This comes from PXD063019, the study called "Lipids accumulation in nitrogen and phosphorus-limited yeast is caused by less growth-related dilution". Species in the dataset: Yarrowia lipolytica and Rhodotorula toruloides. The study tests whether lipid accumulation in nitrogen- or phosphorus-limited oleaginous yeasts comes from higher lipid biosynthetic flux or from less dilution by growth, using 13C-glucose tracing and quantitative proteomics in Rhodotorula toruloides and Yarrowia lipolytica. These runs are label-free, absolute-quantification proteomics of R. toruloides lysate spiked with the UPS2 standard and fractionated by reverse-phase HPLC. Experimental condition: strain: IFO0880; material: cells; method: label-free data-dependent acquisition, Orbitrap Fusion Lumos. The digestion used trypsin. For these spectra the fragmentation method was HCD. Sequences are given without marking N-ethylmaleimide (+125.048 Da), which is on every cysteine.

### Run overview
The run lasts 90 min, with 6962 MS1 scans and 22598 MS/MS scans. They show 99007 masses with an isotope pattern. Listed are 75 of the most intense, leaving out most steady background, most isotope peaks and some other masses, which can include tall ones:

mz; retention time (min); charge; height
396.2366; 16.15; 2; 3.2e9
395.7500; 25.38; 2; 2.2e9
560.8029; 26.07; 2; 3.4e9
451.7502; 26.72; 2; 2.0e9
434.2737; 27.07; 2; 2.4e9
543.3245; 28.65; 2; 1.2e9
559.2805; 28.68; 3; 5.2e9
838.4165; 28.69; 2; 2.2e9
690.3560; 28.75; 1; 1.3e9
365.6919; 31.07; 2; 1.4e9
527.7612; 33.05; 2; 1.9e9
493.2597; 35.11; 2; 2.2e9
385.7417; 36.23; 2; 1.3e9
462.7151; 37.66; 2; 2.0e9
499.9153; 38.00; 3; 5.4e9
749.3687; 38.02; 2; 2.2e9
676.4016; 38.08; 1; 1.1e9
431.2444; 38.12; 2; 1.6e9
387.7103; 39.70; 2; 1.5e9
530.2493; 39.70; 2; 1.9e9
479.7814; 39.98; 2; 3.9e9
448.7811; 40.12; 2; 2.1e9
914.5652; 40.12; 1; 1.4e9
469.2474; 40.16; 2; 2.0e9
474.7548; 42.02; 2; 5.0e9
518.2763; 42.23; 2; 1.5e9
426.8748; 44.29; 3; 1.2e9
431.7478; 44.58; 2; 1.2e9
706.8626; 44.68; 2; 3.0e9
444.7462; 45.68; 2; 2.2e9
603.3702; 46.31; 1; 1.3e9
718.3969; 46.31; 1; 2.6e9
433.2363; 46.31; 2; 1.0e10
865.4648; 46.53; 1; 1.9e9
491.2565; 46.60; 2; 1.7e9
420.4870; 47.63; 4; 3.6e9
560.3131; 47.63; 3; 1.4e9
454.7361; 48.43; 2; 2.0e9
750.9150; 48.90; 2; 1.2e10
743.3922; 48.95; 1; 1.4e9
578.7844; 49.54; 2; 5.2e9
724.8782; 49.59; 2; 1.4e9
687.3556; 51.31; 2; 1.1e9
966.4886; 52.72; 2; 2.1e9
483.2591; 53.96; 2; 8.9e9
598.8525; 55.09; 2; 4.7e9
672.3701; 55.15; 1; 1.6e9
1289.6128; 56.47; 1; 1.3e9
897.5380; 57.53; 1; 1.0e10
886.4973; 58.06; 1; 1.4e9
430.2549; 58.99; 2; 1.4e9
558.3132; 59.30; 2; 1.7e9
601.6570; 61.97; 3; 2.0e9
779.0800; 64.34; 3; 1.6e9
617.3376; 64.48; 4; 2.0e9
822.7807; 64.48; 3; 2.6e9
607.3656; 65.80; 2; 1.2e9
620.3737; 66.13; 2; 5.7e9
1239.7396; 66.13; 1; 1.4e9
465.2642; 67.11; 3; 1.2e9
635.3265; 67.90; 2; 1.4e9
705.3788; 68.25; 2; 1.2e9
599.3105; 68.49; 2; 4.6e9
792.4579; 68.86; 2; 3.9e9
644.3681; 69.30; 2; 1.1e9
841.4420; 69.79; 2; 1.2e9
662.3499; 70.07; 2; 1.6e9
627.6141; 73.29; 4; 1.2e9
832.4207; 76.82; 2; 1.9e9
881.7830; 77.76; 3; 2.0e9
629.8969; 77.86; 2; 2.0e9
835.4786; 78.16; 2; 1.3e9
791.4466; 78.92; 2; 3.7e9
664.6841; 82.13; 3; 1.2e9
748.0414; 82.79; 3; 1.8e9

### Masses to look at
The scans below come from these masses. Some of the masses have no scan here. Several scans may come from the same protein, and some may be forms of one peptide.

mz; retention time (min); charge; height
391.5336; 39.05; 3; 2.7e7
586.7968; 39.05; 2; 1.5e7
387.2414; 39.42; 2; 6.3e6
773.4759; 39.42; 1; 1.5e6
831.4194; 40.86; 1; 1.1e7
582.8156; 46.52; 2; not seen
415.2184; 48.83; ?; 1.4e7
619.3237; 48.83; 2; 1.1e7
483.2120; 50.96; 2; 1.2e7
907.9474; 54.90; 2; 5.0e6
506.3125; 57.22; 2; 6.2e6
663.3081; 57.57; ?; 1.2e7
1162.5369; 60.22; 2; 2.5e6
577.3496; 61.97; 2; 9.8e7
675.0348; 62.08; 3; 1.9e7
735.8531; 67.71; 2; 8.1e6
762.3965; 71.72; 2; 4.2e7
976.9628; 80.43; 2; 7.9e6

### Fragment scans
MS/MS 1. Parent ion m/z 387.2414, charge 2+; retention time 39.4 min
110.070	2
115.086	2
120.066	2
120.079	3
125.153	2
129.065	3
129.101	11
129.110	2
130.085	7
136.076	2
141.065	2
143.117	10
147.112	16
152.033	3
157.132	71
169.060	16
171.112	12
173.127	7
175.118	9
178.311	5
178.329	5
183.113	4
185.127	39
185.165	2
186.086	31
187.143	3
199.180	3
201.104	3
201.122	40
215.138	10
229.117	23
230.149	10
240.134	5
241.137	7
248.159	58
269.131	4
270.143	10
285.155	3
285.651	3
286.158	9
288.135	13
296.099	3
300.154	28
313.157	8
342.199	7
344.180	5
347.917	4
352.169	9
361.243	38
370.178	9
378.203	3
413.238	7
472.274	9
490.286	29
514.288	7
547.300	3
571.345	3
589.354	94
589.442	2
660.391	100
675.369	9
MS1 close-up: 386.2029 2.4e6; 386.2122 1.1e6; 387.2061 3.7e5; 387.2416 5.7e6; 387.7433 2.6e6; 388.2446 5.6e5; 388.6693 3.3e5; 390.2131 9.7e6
Peak assignments: [(129.101, "y1-H2O"), (130.085, "y1-NH3"), (143.117, "int AV-CO"), (147.112, "y1"), (157.132, "a2"), (171.112, "int AV"), (185.127, "b2"), (187.143, "int IT-CO"), (201.122, "int VE-CO"), (215.138, "int IT"), (229.117, "int VE"), (230.149, "y2-H2O"), (248.159, "y2"), (300.154, "int AVE"), (342.199, "int VEI"), (344.180, "int EIT"), (361.243, "y3"), (413.238, "b4"), (472.274, "y4-H2O"), (490.286, "y4"), (571.345, "y5-H2O"), (589.354, "y5"), (660.391, "y6")]
Peptide: LAVEITK
Match confidence: probable, 95%
From: Hsp70 protein-domain containing protein (FGENESH: predicted gene_3.284, A0A0K3CBG2)

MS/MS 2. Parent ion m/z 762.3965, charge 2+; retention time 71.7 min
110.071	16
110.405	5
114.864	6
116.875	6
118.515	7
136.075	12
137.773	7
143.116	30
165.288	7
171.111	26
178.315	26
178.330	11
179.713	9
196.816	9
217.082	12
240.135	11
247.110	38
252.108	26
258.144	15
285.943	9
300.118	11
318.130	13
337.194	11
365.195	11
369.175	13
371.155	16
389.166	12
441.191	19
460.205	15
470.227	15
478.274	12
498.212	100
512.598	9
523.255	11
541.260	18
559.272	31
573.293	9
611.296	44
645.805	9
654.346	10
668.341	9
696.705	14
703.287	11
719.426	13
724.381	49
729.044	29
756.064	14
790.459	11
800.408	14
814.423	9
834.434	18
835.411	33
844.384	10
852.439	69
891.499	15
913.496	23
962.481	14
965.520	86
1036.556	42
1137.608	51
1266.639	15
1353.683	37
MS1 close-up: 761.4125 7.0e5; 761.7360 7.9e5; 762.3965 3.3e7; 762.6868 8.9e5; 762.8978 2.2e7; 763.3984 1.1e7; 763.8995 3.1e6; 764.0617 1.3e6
Peak assignments: [(110.071, "H immonium"), (143.116, "a2"), (171.111, "b2"), (217.082, "int SE"), (240.135, "b3-H2O"), (247.110, "y2"), (252.108, "int GGH"), (258.144, "b3"), (300.118, "int SET-H2O"), (318.130, "int SET"), (365.195, "int LGGH"), (369.175, "b4-H2O"), (389.166, "int ASET"), (441.191, "y4"), (470.227, "b5-H2O"), (498.212, "y5"), (541.260, "b6-H2O"), (559.272, "b6"), (611.296, "y6"), (654.346, "b7-H2O"), (668.341, "y13-H2O^2+"), (724.381, "y7"), (800.408, "b8"), (835.411, "y8-NH3"), (852.439, "y8"), (913.496, "b9"), (965.520, "y9"), (1036.556, "y10"), (1137.608, "y11"), (1266.639, "y12"), (1353.683, "y13")]
Peptide: VASETAIQLLGGHPM
Match confidence: confident, 99%
From: ornithine carbamoyltransferase (AAT19DRAFT_13302, A0A2T0AE55)

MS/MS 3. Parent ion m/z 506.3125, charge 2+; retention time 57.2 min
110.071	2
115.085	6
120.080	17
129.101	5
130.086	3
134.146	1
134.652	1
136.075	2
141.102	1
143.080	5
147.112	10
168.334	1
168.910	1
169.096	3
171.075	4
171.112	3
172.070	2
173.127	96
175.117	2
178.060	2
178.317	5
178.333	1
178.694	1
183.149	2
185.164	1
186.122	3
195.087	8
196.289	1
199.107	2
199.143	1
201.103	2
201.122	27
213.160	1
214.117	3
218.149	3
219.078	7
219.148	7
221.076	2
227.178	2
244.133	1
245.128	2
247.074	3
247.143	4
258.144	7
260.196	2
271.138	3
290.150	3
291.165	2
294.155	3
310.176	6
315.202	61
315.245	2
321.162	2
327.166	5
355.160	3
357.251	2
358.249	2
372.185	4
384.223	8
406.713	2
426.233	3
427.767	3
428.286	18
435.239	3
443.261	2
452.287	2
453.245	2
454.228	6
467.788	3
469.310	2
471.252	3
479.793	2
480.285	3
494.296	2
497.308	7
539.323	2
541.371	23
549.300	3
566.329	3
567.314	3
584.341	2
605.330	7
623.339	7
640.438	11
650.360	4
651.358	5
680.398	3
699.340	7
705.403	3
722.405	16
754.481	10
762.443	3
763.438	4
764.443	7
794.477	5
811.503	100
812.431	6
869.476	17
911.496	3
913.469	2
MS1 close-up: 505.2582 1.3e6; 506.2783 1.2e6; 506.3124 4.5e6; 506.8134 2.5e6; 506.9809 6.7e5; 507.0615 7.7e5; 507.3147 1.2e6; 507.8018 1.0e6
Peak assignments: [(129.101, "y1-H2O"), (130.086, "y1-NH3"), (141.102, "int PA-CO"), (147.112, "y1"), (169.096, "int PA"), (171.112, "int LG"), (172.070, "int GN"), (173.127, "a2"), (185.164, "int VL-CO"), (186.122, "int NV-CO"), (201.122, "b2"), (213.160, "int VL"), (214.117, "int NV"), (218.149, "y2"), (258.144, "b3"), (271.138, "int GNV"), (315.202, "y3"), (355.160, "b4-NH3"), (372.185, "b4"), (384.223, "int LGNV"), (428.286, "y4"), (443.261, "a5"), (453.245, "b5-H2O"), (454.228, "b5-NH3"), (471.252, "b5"), (497.308, "p-H2O^2+"), (541.371, "y5"), (566.329, "b6-H2O"), (567.314, "b6-NH3"), (584.341, "b6"), (640.438, "y6"), (680.398, "b7-NH3"), (754.481, "y7"), (794.477, "b8"), (811.503, "y8")]
Peptide: SLGNVLLPAK
Match confidence: confident, 99%
From: E3 ubiquitin-protein ligase (FGENESH: predicted gene_6.311, A0A0K3CEZ9)
Looks chimeric with: GHVNVVVIGHVDSGK/3 at m/z 506.28, with b2 195.087, y3 291.165, b3 294.155, y7 699.340, b7 705.403, y9 911.496

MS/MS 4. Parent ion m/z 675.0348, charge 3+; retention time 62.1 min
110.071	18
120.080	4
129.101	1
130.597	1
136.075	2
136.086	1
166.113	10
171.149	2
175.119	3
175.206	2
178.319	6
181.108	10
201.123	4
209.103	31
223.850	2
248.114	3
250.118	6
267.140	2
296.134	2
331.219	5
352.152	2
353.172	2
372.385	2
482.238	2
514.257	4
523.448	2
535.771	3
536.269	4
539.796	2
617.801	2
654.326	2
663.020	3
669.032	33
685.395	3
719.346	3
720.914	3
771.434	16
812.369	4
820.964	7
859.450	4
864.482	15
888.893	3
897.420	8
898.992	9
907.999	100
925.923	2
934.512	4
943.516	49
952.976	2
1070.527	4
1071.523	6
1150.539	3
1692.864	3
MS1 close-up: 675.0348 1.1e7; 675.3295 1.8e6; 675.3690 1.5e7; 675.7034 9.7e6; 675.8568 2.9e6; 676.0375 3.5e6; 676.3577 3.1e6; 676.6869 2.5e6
Peak assignments: [(110.071, "H immonium"), (166.113, "y2^2+"), (175.119, "y1"), (181.108, "a2"), (201.123, "int VT"), (209.103, "b2"), (267.140, "y4^2+"), (296.134, "b3"), (331.219, "y2"), (482.238, "b5"), (539.796, "b11^2+"), (654.326, "b7"), (669.032, "p-H2O^3+"), (685.395, "y12^2+"), (719.346, "y6"), (720.914, "y13^2+"), (771.434, "y14^2+"), (820.964, "y15^2+"), (864.482, "y16^2+"), (898.992, "y17-H2O^2+"), (907.999, "y17^2+"), (934.512, "y18-H2O^2+"), (943.516, "y18^2+"), (1692.864, "b17")]
Peptide: HASSVTAPTLLLIGESDRR
Match confidence: confident, 99%
From: acylaminoacyl-peptidase (FGENESH: predicted gene_14.224, A0A0K3CPB2)

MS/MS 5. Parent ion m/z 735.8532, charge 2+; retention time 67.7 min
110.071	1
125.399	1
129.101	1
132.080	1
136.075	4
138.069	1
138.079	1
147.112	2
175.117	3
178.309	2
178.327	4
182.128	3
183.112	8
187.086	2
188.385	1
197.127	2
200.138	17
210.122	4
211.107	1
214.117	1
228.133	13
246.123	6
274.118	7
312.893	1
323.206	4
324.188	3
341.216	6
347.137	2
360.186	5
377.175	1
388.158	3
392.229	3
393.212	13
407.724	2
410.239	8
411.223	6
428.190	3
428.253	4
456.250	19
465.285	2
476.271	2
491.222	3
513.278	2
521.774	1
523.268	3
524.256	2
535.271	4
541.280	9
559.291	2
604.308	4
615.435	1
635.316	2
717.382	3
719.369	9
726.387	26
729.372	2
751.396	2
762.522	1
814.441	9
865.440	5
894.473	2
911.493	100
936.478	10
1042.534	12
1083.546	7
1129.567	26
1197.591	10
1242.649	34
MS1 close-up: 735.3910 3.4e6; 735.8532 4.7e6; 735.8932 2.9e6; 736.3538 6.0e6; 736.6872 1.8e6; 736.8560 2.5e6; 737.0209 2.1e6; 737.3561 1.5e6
Peak assignments: [(129.101, "y1-H2O"), (147.112, "y1"), (246.123, "a2"), (274.118, "b2"), (388.158, "b3"), (476.271, "y4"), (751.396, "y6"), (865.440, "y7"), (936.478, "y8"), (1083.546, "y9"), (1197.591, "y10")]
Peptide: SWNFANFQTVEK
Match confidence: probable, 90%
From: BY PROTMAP: gi|472586906|gb|EMS24405.1| survival factor 1 [Rhodosporidium toruloides NP11] gi|647394915|emb|CDR36150.1| RHTO0S01e15368g1_1 [Rhodosporidium toruloides] (FGENESH: predicted gene_1.706, A0A0K3C8N7)

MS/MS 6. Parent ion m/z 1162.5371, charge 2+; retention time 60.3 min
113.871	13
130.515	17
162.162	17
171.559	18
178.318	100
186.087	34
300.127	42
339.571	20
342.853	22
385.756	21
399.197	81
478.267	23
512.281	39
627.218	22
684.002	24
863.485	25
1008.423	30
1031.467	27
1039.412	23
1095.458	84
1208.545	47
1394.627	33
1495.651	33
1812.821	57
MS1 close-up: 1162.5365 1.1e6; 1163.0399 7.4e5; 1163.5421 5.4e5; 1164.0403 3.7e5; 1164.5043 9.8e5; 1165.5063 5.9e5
Peak assignments: [(186.087, "b2"), (300.127, "b3"), (399.197, "b4"), (512.281, "b5"), (1008.423, "y9"), (1031.467, "y10-CH4SO"), (1095.458, "y10"), (1208.545, "y11"), (1394.627, "y12"), (1495.651, "y13"), (1812.821, "y16")]
Peptide: NANVITTDTWISM(ox)GQEEEAAK
Match confidence: probable, 90%
From: ornithine carbamoyltransferase (AAT19DRAFT_13302, A0A2T0AE55)

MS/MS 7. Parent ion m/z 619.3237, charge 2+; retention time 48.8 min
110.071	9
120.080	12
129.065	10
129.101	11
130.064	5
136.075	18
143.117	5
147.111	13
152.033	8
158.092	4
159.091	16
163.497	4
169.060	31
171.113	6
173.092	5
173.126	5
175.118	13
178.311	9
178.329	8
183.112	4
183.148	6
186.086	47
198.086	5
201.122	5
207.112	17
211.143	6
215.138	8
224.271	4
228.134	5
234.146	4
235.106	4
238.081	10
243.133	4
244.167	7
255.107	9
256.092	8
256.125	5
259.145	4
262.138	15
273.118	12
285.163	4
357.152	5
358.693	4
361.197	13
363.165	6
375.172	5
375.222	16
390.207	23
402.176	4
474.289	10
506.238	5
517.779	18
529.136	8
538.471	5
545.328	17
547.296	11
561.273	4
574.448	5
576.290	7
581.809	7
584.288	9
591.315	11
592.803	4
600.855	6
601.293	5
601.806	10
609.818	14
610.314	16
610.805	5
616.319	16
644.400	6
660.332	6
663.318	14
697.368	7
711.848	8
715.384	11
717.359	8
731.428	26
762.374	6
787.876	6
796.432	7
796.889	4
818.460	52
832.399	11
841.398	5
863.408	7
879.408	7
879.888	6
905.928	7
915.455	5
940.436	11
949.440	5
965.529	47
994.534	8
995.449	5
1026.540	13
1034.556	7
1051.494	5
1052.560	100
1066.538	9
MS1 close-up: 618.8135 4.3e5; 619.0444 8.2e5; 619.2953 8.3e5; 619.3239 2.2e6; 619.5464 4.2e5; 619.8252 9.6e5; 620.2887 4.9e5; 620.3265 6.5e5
Peak assignments: [(120.080, "F immonium"), (129.101, "y1-H2O"), (143.117, "int VA-CO"), (147.111, "y1"), (158.092, "a2"), (169.060, "b2-NH3"), (171.113, "int VA"), (186.086, "b2"), (207.112, "int SF-CO"), (235.106, "int SF"), (255.107, "b3-H2O"), (256.092, "b3-NH3"), (262.138, "y2"), (273.118, "b3"), (363.165, "int QSF"), (375.222, "y3"), (402.176, "b4-H2O"), (474.289, "y4"), (517.779, "y10-H2O^2+"), (545.328, "y5"), (581.809, "y11-H2O^2+"), (610.314, "p-H2O^2+"), (610.805, "p-NH3^2+"), (644.400, "y6"), (731.428, "y7"), (818.460, "y8"), (965.529, "y9"), (1034.556, "y10-H2O"), (1052.560, "y10")]
Peptide: GQSFSSVAVIDK
Match confidence: confident, 99%
From: Hsp70 protein-domain containing protein (FGENESH: predicted gene_3.284, A0A0K3CBG2)

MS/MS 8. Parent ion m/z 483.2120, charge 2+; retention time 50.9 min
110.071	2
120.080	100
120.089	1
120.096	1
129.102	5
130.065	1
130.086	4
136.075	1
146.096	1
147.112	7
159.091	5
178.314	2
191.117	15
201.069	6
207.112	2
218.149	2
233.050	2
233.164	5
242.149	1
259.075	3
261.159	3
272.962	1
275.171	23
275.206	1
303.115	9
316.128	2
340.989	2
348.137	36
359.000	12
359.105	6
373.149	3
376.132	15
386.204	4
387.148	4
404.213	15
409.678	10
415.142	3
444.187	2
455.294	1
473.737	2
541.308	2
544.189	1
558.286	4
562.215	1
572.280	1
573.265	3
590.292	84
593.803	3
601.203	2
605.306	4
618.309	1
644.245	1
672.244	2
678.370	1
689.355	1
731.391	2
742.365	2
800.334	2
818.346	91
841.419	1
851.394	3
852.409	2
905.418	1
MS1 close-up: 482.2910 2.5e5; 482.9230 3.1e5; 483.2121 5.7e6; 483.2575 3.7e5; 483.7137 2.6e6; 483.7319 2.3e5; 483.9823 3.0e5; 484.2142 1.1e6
Peak assignments: [(120.080, "F immonium"), (129.102, "y1-H2O"), (130.086, "y1-NH3"), (147.112, "y1"), (159.091, "W immonium"), (218.149, "y2"), (275.171, "y3"), (316.128, "int WE"), (348.137, "a2"), (373.149, "int WEG"), (376.132, "b2"), (386.204, "y4-H2O"), (387.148, "int CW-CO"), (404.213, "y4"), (409.678, "y6^2+"), (415.142, "int CW"), (444.187, "int WEGA"), (562.215, "b3"), (572.280, "y5-H2O"), (573.265, "y5-NH3"), (590.292, "y5"), (601.203, "int CWEG"), (800.334, "y6-H2O"), (818.346, "y6")]
Peptide: FCWEGAK
Match confidence: confident, 99%
From: BY PROTMAP: gi|472586906|gb|EMS24405.1| survival factor 1 [Rhodosporidium toruloides NP11] gi|647394915|emb|CDR36150.1| RHTO0S01e15368g1_1 [Rhodosporidium toruloides] (FGENESH: predicted gene_1.706, A0A0K3C8N7)

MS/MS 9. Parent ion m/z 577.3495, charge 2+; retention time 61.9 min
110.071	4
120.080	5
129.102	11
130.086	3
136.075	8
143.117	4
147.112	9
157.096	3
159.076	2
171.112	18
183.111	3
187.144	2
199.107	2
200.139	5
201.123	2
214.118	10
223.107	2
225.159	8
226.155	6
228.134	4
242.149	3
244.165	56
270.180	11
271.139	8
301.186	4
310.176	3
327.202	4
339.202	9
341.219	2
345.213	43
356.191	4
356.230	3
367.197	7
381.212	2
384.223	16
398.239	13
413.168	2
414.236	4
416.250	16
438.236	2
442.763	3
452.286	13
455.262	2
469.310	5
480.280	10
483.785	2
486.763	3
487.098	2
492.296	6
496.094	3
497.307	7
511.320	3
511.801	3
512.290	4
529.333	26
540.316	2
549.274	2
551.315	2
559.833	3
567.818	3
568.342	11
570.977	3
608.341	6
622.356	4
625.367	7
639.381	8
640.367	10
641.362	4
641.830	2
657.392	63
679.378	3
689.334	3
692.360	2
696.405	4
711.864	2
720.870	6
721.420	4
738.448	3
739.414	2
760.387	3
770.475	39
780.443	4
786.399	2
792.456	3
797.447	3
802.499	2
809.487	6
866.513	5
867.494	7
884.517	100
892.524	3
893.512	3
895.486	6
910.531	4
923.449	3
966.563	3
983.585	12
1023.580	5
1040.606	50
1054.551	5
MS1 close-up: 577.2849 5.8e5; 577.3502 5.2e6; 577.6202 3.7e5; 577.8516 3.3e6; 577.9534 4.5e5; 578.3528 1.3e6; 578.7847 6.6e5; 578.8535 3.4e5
Peak assignments: [(129.102, "y1-H2O"), (130.086, "y1-NH3"), (143.117, "a2"), (147.112, "y1"), (157.096, "int GV"), (171.112, "b2"), (199.107, "int TP"), (200.139, "int NL-CO"), (214.118, "int VN"), (226.155, "y2-H2O"), (228.134, "int NL"), (242.149, "int LQ"), (244.165, "y2"), (270.180, "b3"), (271.139, "int GVN"), (327.202, "y3-H2O"), (345.213, "y3"), (356.191, "int NLQ"), (356.230, "a4"), (367.197, "b4-NH3"), (384.223, "b4"), (398.239, "y4-H2O"), (414.236, "int QIAT"), (416.250, "y4"), (442.763, "y8^2+"), (455.262, "int VNLQ"), (469.310, "a5"), (480.280, "b5-NH3"), (483.785, "y9-NH3^2+"), (492.296, "y9^2+"), (497.307, "b5"), (511.320, "y5-H2O"), (511.801, "y10-H2O^2+"), (512.290, "y10-NH3^2+"), (529.333, "y5"), (568.342, "p-H2O^2+"), (608.341, "b6-NH3"), (625.367, "b6"), (639.381, "y6-H2O"), (640.367, "y6-NH3"), (657.392, "y6"), (721.420, "b7-NH3"), (738.448, "b7"), (770.475, "y7"), (792.456, "b8-NH3"), (809.487, "b8"), (866.513, "y8-H2O"), (867.494, "y8-NH3"), (884.517, "y8"), (892.524, "b9-H2O"), (893.512, "b9-NH3"), (910.531, "b9"), (966.563, "y9-NH3"), (983.585, "y9"), (1023.580, "y10-NH3"), (1040.606, "y10")]
Peptide: LGVNLQIATPK
Match confidence: confident, 99%
From: ornithine carbamoyltransferase (AAT19DRAFT_13302, A0A2T0AE55)

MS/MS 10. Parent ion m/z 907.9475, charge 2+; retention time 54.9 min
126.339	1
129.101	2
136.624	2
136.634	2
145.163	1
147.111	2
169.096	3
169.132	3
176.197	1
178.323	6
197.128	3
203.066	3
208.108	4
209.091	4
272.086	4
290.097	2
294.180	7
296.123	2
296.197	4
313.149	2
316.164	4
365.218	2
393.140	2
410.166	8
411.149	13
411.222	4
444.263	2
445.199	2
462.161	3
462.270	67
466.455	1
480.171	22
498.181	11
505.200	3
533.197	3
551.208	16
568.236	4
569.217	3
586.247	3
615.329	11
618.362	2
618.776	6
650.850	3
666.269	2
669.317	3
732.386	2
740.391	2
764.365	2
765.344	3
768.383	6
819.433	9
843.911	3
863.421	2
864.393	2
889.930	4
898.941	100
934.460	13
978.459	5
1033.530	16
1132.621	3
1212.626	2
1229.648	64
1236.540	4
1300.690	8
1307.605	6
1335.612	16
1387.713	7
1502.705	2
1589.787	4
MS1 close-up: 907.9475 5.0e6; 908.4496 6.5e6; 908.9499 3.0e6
Peak assignments: [(129.101, "y1-H2O"), (147.111, "y1"), (169.096, "int AP"), (169.132, "int PV-CO"), (197.128, "int PV"), (203.066, "int SN(deam)"), (208.108, "b2-H2O"), (209.091, "b2-NH3"), (272.086, "int SN(deam)S-H2O"), (290.097, "int SN(deam)S"), (294.180, "y2"), (296.123, "b3-NH3"), (296.197, "int PVV"), (313.149, "b3"), (316.164, "int PAF"), (365.218, "y3"), (410.166, "b4-H2O"), (411.149, "b4-NH3"), (411.222, "int PVVD"), (462.270, "y4"), (498.181, "b5-NH3"), (568.236, "b6-H2O"), (569.217, "b6-NH3"), (586.247, "b6"), (615.329, "y12^2+"), (618.362, "y6"), (650.850, "y13^2+"), (666.269, "b7-NH3"), (764.365, "b8-H2O"), (765.344, "b8-NH3"), (819.433, "y8"), (843.911, "y17^2+"), (863.421, "b9-H2O"), (898.941, "p-H2O^2+"), (934.460, "y9"), (978.459, "b10-H2O"), (1033.530, "y10"), (1212.626, "y12-NH3"), (1229.648, "y12"), (1236.540, "b13-H2O"), (1300.690, "y13"), (1335.612, "b14-H2O"), (1387.713, "y14"), (1589.787, "y16")]
Peptide: QPSN(deam)SAPVVDSNGVPAFK
Match confidence: confident, 99%
From: Hsp70 protein-domain containing protein (FGENESH: predicted gene_3.284, A0A0K3CBG2)

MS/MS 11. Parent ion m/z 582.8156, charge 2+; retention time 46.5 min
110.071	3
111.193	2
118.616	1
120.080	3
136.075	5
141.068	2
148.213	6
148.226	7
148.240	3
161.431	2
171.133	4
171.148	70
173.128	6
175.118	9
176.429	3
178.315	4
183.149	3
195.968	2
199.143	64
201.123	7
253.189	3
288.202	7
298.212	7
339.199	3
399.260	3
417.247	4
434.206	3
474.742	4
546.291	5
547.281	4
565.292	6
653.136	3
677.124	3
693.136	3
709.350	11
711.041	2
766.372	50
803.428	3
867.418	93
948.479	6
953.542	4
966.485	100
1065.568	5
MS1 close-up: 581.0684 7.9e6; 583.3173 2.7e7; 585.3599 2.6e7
Peak assignments: [(136.075, "Y immonium"), (171.148, "a2"), (173.128, "int VT-CO"), (175.118, "y1"), (199.143, "b2"), (201.123, "int VT"), (288.202, "y2"), (298.212, "b3"), (399.260, "b4"), (417.247, "y3"), (474.742, "y8-H2O^2+"), (546.291, "y4"), (709.350, "y5"), (766.372, "y6"), (867.418, "y7"), (948.479, "y8-H2O"), (966.485, "y8")]
Peptide: VVVTGYEELR
Match confidence: confident, 99%
From: acylaminoacyl-peptidase (FGENESH: predicted gene_14.224, A0A0K3CPB2)

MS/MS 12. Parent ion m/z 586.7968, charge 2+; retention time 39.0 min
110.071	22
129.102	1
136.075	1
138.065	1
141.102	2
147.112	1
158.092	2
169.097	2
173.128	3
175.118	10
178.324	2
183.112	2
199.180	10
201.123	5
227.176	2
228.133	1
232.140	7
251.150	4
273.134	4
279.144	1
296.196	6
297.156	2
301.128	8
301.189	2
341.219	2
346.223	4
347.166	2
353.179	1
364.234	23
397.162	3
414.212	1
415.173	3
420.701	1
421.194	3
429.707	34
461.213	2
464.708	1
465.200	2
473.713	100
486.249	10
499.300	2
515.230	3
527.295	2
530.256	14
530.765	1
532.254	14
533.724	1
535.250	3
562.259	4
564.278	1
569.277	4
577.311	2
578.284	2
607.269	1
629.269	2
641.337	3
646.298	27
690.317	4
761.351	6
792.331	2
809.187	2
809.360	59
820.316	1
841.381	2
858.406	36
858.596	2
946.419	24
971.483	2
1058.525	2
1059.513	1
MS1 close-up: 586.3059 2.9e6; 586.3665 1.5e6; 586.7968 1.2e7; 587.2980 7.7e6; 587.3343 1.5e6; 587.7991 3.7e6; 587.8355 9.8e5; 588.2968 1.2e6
Peak assignments: [(110.071, "H immonium"), (136.075, "Y immonium"), (158.092, "y1-NH3"), (175.118, "y1"), (199.180, "a2"), (227.176, "b2"), (251.150, "int LH"), (273.134, "int HY-CO"), (301.128, "int HY"), (346.223, "b3-H2O"), (364.234, "b3"), (414.212, "int LHY"), (415.173, "int HYN"), (464.708, "y7-H2O^2+"), (465.200, "y7-NH3^2+"), (473.713, "y7^2+"), (499.300, "a4"), (515.230, "y4-NH3"), (527.295, "b4"), (530.256, "y8^2+"), (532.254, "y4"), (578.284, "p-NH3^2+"), (629.269, "y5-NH3"), (641.337, "b5"), (646.298, "y5"), (792.331, "y6-NH3"), (809.360, "y6"), (946.419, "y7"), (1059.513, "y8")]
Peptide: LLHYNPMER
Match confidence: confident, 99%
From: DNA-directed RNA polymerases I, II, and III subunit RPABC5 (AAT19DRAFT_11859, A0A061BAN5)

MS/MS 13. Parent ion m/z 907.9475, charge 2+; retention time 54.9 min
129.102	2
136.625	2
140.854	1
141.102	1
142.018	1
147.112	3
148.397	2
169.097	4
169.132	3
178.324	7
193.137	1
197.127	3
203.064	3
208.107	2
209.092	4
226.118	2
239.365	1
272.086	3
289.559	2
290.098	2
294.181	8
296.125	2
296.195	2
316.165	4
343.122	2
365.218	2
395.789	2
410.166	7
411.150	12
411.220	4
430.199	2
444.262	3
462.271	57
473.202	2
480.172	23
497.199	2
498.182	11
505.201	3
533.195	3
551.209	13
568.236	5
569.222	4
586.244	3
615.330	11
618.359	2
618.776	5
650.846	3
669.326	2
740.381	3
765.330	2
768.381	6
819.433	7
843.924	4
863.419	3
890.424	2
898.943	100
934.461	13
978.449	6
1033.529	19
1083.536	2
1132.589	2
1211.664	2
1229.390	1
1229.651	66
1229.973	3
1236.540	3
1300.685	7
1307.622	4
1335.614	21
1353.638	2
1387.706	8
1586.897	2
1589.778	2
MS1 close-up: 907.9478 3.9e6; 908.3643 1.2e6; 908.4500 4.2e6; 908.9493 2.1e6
Same precursor as scan 10 and at about the same time. The peaks in common include scan 10's y10, y12, y12^2+, y13, y13^2+, y14, y16 and y17^2+.
Peak assignments: [(129.102, "y1-H2O"), (141.102, "int AP-CO"), (147.112, "y1"), (169.097, "int AP"), (169.132, "int PV-CO"), (197.127, "int PV"), (203.064, "int SN(deam)"), (208.107, "b2-H2O"), (209.092, "b2-NH3"), (226.118, "b2"), (272.086, "int SN(deam)S-H2O"), (290.098, "int SN(deam)S"), (294.181, "y2"), (296.125, "b3-NH3"), (296.195, "int PVV"), (316.165, "int PAF"), (365.218, "y3"), (410.166, "b4-H2O"), (411.150, "b4-NH3"), (411.220, "int PVVD"), (444.262, "y4-H2O"), (462.271, "y4"), (497.199, "b5-H2O"), (498.182, "b5-NH3"), (568.236, "b6-H2O"), (569.222, "b6-NH3"), (586.244, "b6"), (615.330, "y12^2+"), (618.359, "y6"), (650.846, "y13^2+"), (819.433, "y8"), (843.924, "y17^2+"), (863.419, "b9-H2O"), (898.943, "p-H2O^2+"), (934.461, "y9"), (978.449, "b10-H2O"), (1033.529, "y10"), (1132.589, "y11"), (1229.651, "y12"), (1236.540, "b13-H2O"), (1300.685, "y13"), (1335.614, "b14-H2O"), (1387.706, "y14"), (1589.778, "y16")]
Peptide: QPSN(deam)SAPVVDSNGVPAFK
Match confidence: probable, 95%
From: Hsp70 protein-domain containing protein (FGENESH: predicted gene_3.284, A0A0K3CBG2)

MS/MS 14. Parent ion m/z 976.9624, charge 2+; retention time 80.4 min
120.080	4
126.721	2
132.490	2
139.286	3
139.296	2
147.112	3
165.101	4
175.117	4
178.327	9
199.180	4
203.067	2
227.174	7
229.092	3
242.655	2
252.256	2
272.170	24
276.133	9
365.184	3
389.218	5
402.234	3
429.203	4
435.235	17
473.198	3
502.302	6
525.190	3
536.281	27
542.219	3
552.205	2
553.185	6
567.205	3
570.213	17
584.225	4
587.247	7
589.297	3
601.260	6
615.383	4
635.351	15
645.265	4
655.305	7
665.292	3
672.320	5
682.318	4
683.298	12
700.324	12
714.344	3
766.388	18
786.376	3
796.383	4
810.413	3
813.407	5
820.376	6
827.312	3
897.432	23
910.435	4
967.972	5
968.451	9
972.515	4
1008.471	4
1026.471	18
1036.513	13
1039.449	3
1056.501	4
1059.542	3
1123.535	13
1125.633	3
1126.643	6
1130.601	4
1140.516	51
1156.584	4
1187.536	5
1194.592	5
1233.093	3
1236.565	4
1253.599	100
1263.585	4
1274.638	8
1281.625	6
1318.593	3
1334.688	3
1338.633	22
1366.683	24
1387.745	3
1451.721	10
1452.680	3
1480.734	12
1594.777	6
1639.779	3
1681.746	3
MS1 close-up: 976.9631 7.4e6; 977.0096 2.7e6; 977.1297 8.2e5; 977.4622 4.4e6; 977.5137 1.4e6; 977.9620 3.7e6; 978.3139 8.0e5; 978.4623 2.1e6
Peak assignments: [(175.117, "y1"), (199.180, "int IL-CO"), (203.067, "int DS"), (227.174, "int IL"), (229.092, "int NN"), (272.170, "y2"), (435.235, "y3"), (473.198, "b5"), (536.281, "y4"), (570.213, "b6-NH3"), (587.247, "b6"), (635.351, "y5"), (682.318, "b7-H2O"), (683.298, "b7-NH3"), (700.324, "b7"), (766.388, "y6"), (796.383, "b8-NH3"), (813.407, "b8"), (897.432, "y7"), (910.435, "b9-NH3"), (968.451, "p-NH3^2+"), (1008.471, "y8-H2O"), (1026.471, "y8"), (1056.501, "b10"), (1140.516, "y9"), (1187.536, "b11"), (1236.565, "y10-NH3"), (1253.599, "y10"), (1318.593, "b12"), (1366.683, "y11"), (1480.734, "y12"), (1594.777, "y13"), (1681.746, "b15")]
Peptide: VGDSNNILNEMMVTYPR
Match confidence: confident, 99%
From: ornithine carbamoyltransferase (AAT19DRAFT_13302, A0A2T0AE55)

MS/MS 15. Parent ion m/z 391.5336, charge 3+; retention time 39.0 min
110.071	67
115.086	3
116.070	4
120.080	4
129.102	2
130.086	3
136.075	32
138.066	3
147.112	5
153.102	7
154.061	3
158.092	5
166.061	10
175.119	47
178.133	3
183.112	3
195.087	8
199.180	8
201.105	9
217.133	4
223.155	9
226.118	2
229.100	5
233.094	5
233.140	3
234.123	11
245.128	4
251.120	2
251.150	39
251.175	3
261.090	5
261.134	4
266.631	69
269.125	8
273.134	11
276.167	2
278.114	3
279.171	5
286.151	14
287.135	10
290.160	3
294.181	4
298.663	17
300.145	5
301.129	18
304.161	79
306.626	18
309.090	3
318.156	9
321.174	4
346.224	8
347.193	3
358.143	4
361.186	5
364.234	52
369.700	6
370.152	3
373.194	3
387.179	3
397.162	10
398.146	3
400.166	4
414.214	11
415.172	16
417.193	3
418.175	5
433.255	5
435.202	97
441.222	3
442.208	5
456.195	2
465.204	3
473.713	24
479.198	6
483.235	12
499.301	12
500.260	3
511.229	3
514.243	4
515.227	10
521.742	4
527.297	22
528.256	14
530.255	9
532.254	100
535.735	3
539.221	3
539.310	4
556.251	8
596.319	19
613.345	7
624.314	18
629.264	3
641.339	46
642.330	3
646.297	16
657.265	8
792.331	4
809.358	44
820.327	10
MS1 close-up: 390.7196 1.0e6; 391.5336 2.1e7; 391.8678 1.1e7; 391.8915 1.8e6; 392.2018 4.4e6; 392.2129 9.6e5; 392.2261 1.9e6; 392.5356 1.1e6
Same neutral mass as scan 12, in a different charge state and at about the same time. Recurring here: scan 12's b4, b5, y1, y4, y5, y6, y7^2+ and y8^2+.
Peak assignments: [(110.071, "H immonium"), (136.075, "Y immonium"), (158.092, "y1-NH3"), (175.119, "y1"), (199.180, "a2"), (201.105, "int PM-CO"), (223.155, "int LH-CO"), (229.100, "int PM"), (233.094, "int ME-CO"), (251.150, "int LH"), (261.090, "int ME"), (266.631, "y4^2+"), (273.134, "int HY-CO"), (278.114, "int YN"), (286.151, "y2-H2O"), (287.135, "y2-NH3"), (301.129, "int HY"), (304.161, "y2"), (321.174, "b5^2+"), (346.224, "b3-H2O"), (358.143, "int PME"), (361.186, "b6-NH3^2+"), (364.234, "b3"), (369.700, "b6^2+"), (414.214, "int LHY"), (415.172, "int HYN"), (417.193, "y3-H2O"), (418.175, "y3-NH3"), (435.202, "y3"), (465.204, "y7-NH3^2+"), (473.713, "y7^2+"), (499.301, "a4"), (514.243, "y4-H2O"), (515.227, "y4-NH3"), (521.742, "y8-NH3^2+"), (527.297, "b4"), (528.256, "int LHYN"), (530.255, "y8^2+"), (532.254, "y4"), (613.345, "a5"), (624.314, "b5-NH3"), (629.264, "y5-NH3"), (641.339, "b5"), (646.297, "y5"), (792.331, "y6-NH3"), (809.358, "y6")]
Peptide: LLHYNPMER
Match confidence: confident, 99%
From: DNA-directed RNA polymerases I, II, and III subunit RPABC5 (AAT19DRAFT_11859, A0A061BAN5)

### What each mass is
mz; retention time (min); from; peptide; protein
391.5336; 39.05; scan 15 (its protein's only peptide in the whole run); LLHYNPMER; DNA-directed RNA polymerases I, II, and III subunit RPABC5 (A0A061BAN5) (rests on one peptide)
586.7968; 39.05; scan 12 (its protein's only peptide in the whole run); LLHYNPMER; DNA-directed RNA polymerases I, II, and III subunit RPABC5 (A0A061BAN5) (rests on one peptide)
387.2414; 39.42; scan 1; LAVEITK; Hsp70 protein-domain containing protein (A0A0K3CBG2)
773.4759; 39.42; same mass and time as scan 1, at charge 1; LAVEITK; Hsp70 protein-domain containing protein (A0A0K3CBG2)
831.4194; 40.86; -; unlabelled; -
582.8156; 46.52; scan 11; VVVTGYEELR; acylaminoacyl-peptidase (A0A0K3CPB2)
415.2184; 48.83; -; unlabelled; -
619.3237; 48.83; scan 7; GQSFSSVAVIDK; Hsp70 protein-domain containing protein (A0A0K3CBG2)
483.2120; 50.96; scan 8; FCWEGAK; BY PROTMAP: gi|472586906|gb|EMS24405.1| survival factor 1 [Rhodosporidium toruloides NP11] gi|647394915|emb|CDR36150.1| RHTO0S01e15368g1_1 [Rhodosporidium toruloides] (A0A0K3C8N7)
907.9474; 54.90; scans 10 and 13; QPSN(deam)SAPVVDSNGVPAFK; Hsp70 protein-domain containing protein (A0A0K3CBG2)
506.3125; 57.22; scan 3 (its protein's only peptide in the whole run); SLGNVLLPAK; E3 ubiquitin-protein ligase (A0A0K3CEZ9) (rests on one peptide)
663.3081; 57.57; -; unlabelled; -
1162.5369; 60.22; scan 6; NANVITTDTWISM(ox)GQEEEAAK; ornithine carbamoyltransferase (A0A2T0AE55)
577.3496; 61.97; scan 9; LGVNLQIATPK; ornithine carbamoyltransferase (A0A2T0AE55)
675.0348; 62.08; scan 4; HASSVTAPTLLLIGESDRR; acylaminoacyl-peptidase (A0A0K3CPB2)
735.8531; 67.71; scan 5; SWNFANFQTVEK; BY PROTMAP: gi|472586906|gb|EMS24405.1| survival factor 1 [Rhodosporidium toruloides NP11] gi|647394915|emb|CDR36150.1| RHTO0S01e15368g1_1 [Rhodosporidium toruloides] (A0A0K3C8N7)
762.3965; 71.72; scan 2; VASETAIQLLGGHPM; ornithine carbamoyltransferase (A0A2T0AE55)
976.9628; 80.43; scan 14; VGDSNNILNEMMVTYPR; ornithine carbamoyltransferase (A0A2T0AE55)

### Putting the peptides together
- Scans 1, 7, 10 and 13: 3 peptides of Hsp70 protein-domain containing protein (FGENESH: predicted gene_3.284, A0A0K3CBG2). These scans cover residues 53-64, 128-145 and 314-320 of its 627 residues.
- Scans 2, 6, 9 and 14: 4 peptides of ornithine carbamoyltransferase (AAT19DRAFT_13302, A0A2T0AE55). These scans cover residues 120-134, 226-253 and 290-310 of its 383 residues.
- Scans 4 and 11: 2 peptides of acylaminoacyl-peptidase (FGENESH: predicted gene_14.224, A0A0K3CPB2). These scans cover residues 303-312 and 763-781 of its 839 residues.
- Scans 5 and 8: 2 peptides of BY PROTMAP: gi|472586906|gb|EMS24405.1| survival factor 1 [Rhodosporidium toruloides NP11] gi|647394915|emb|CDR36150.1| RHTO0S01e15368g1_1 [Rhodosporidium toruloides] (FGENESH: predicted gene_1.706, A0A0K3C8N7). These scans cover residues 233-244 and 316-322 of its 424 residues.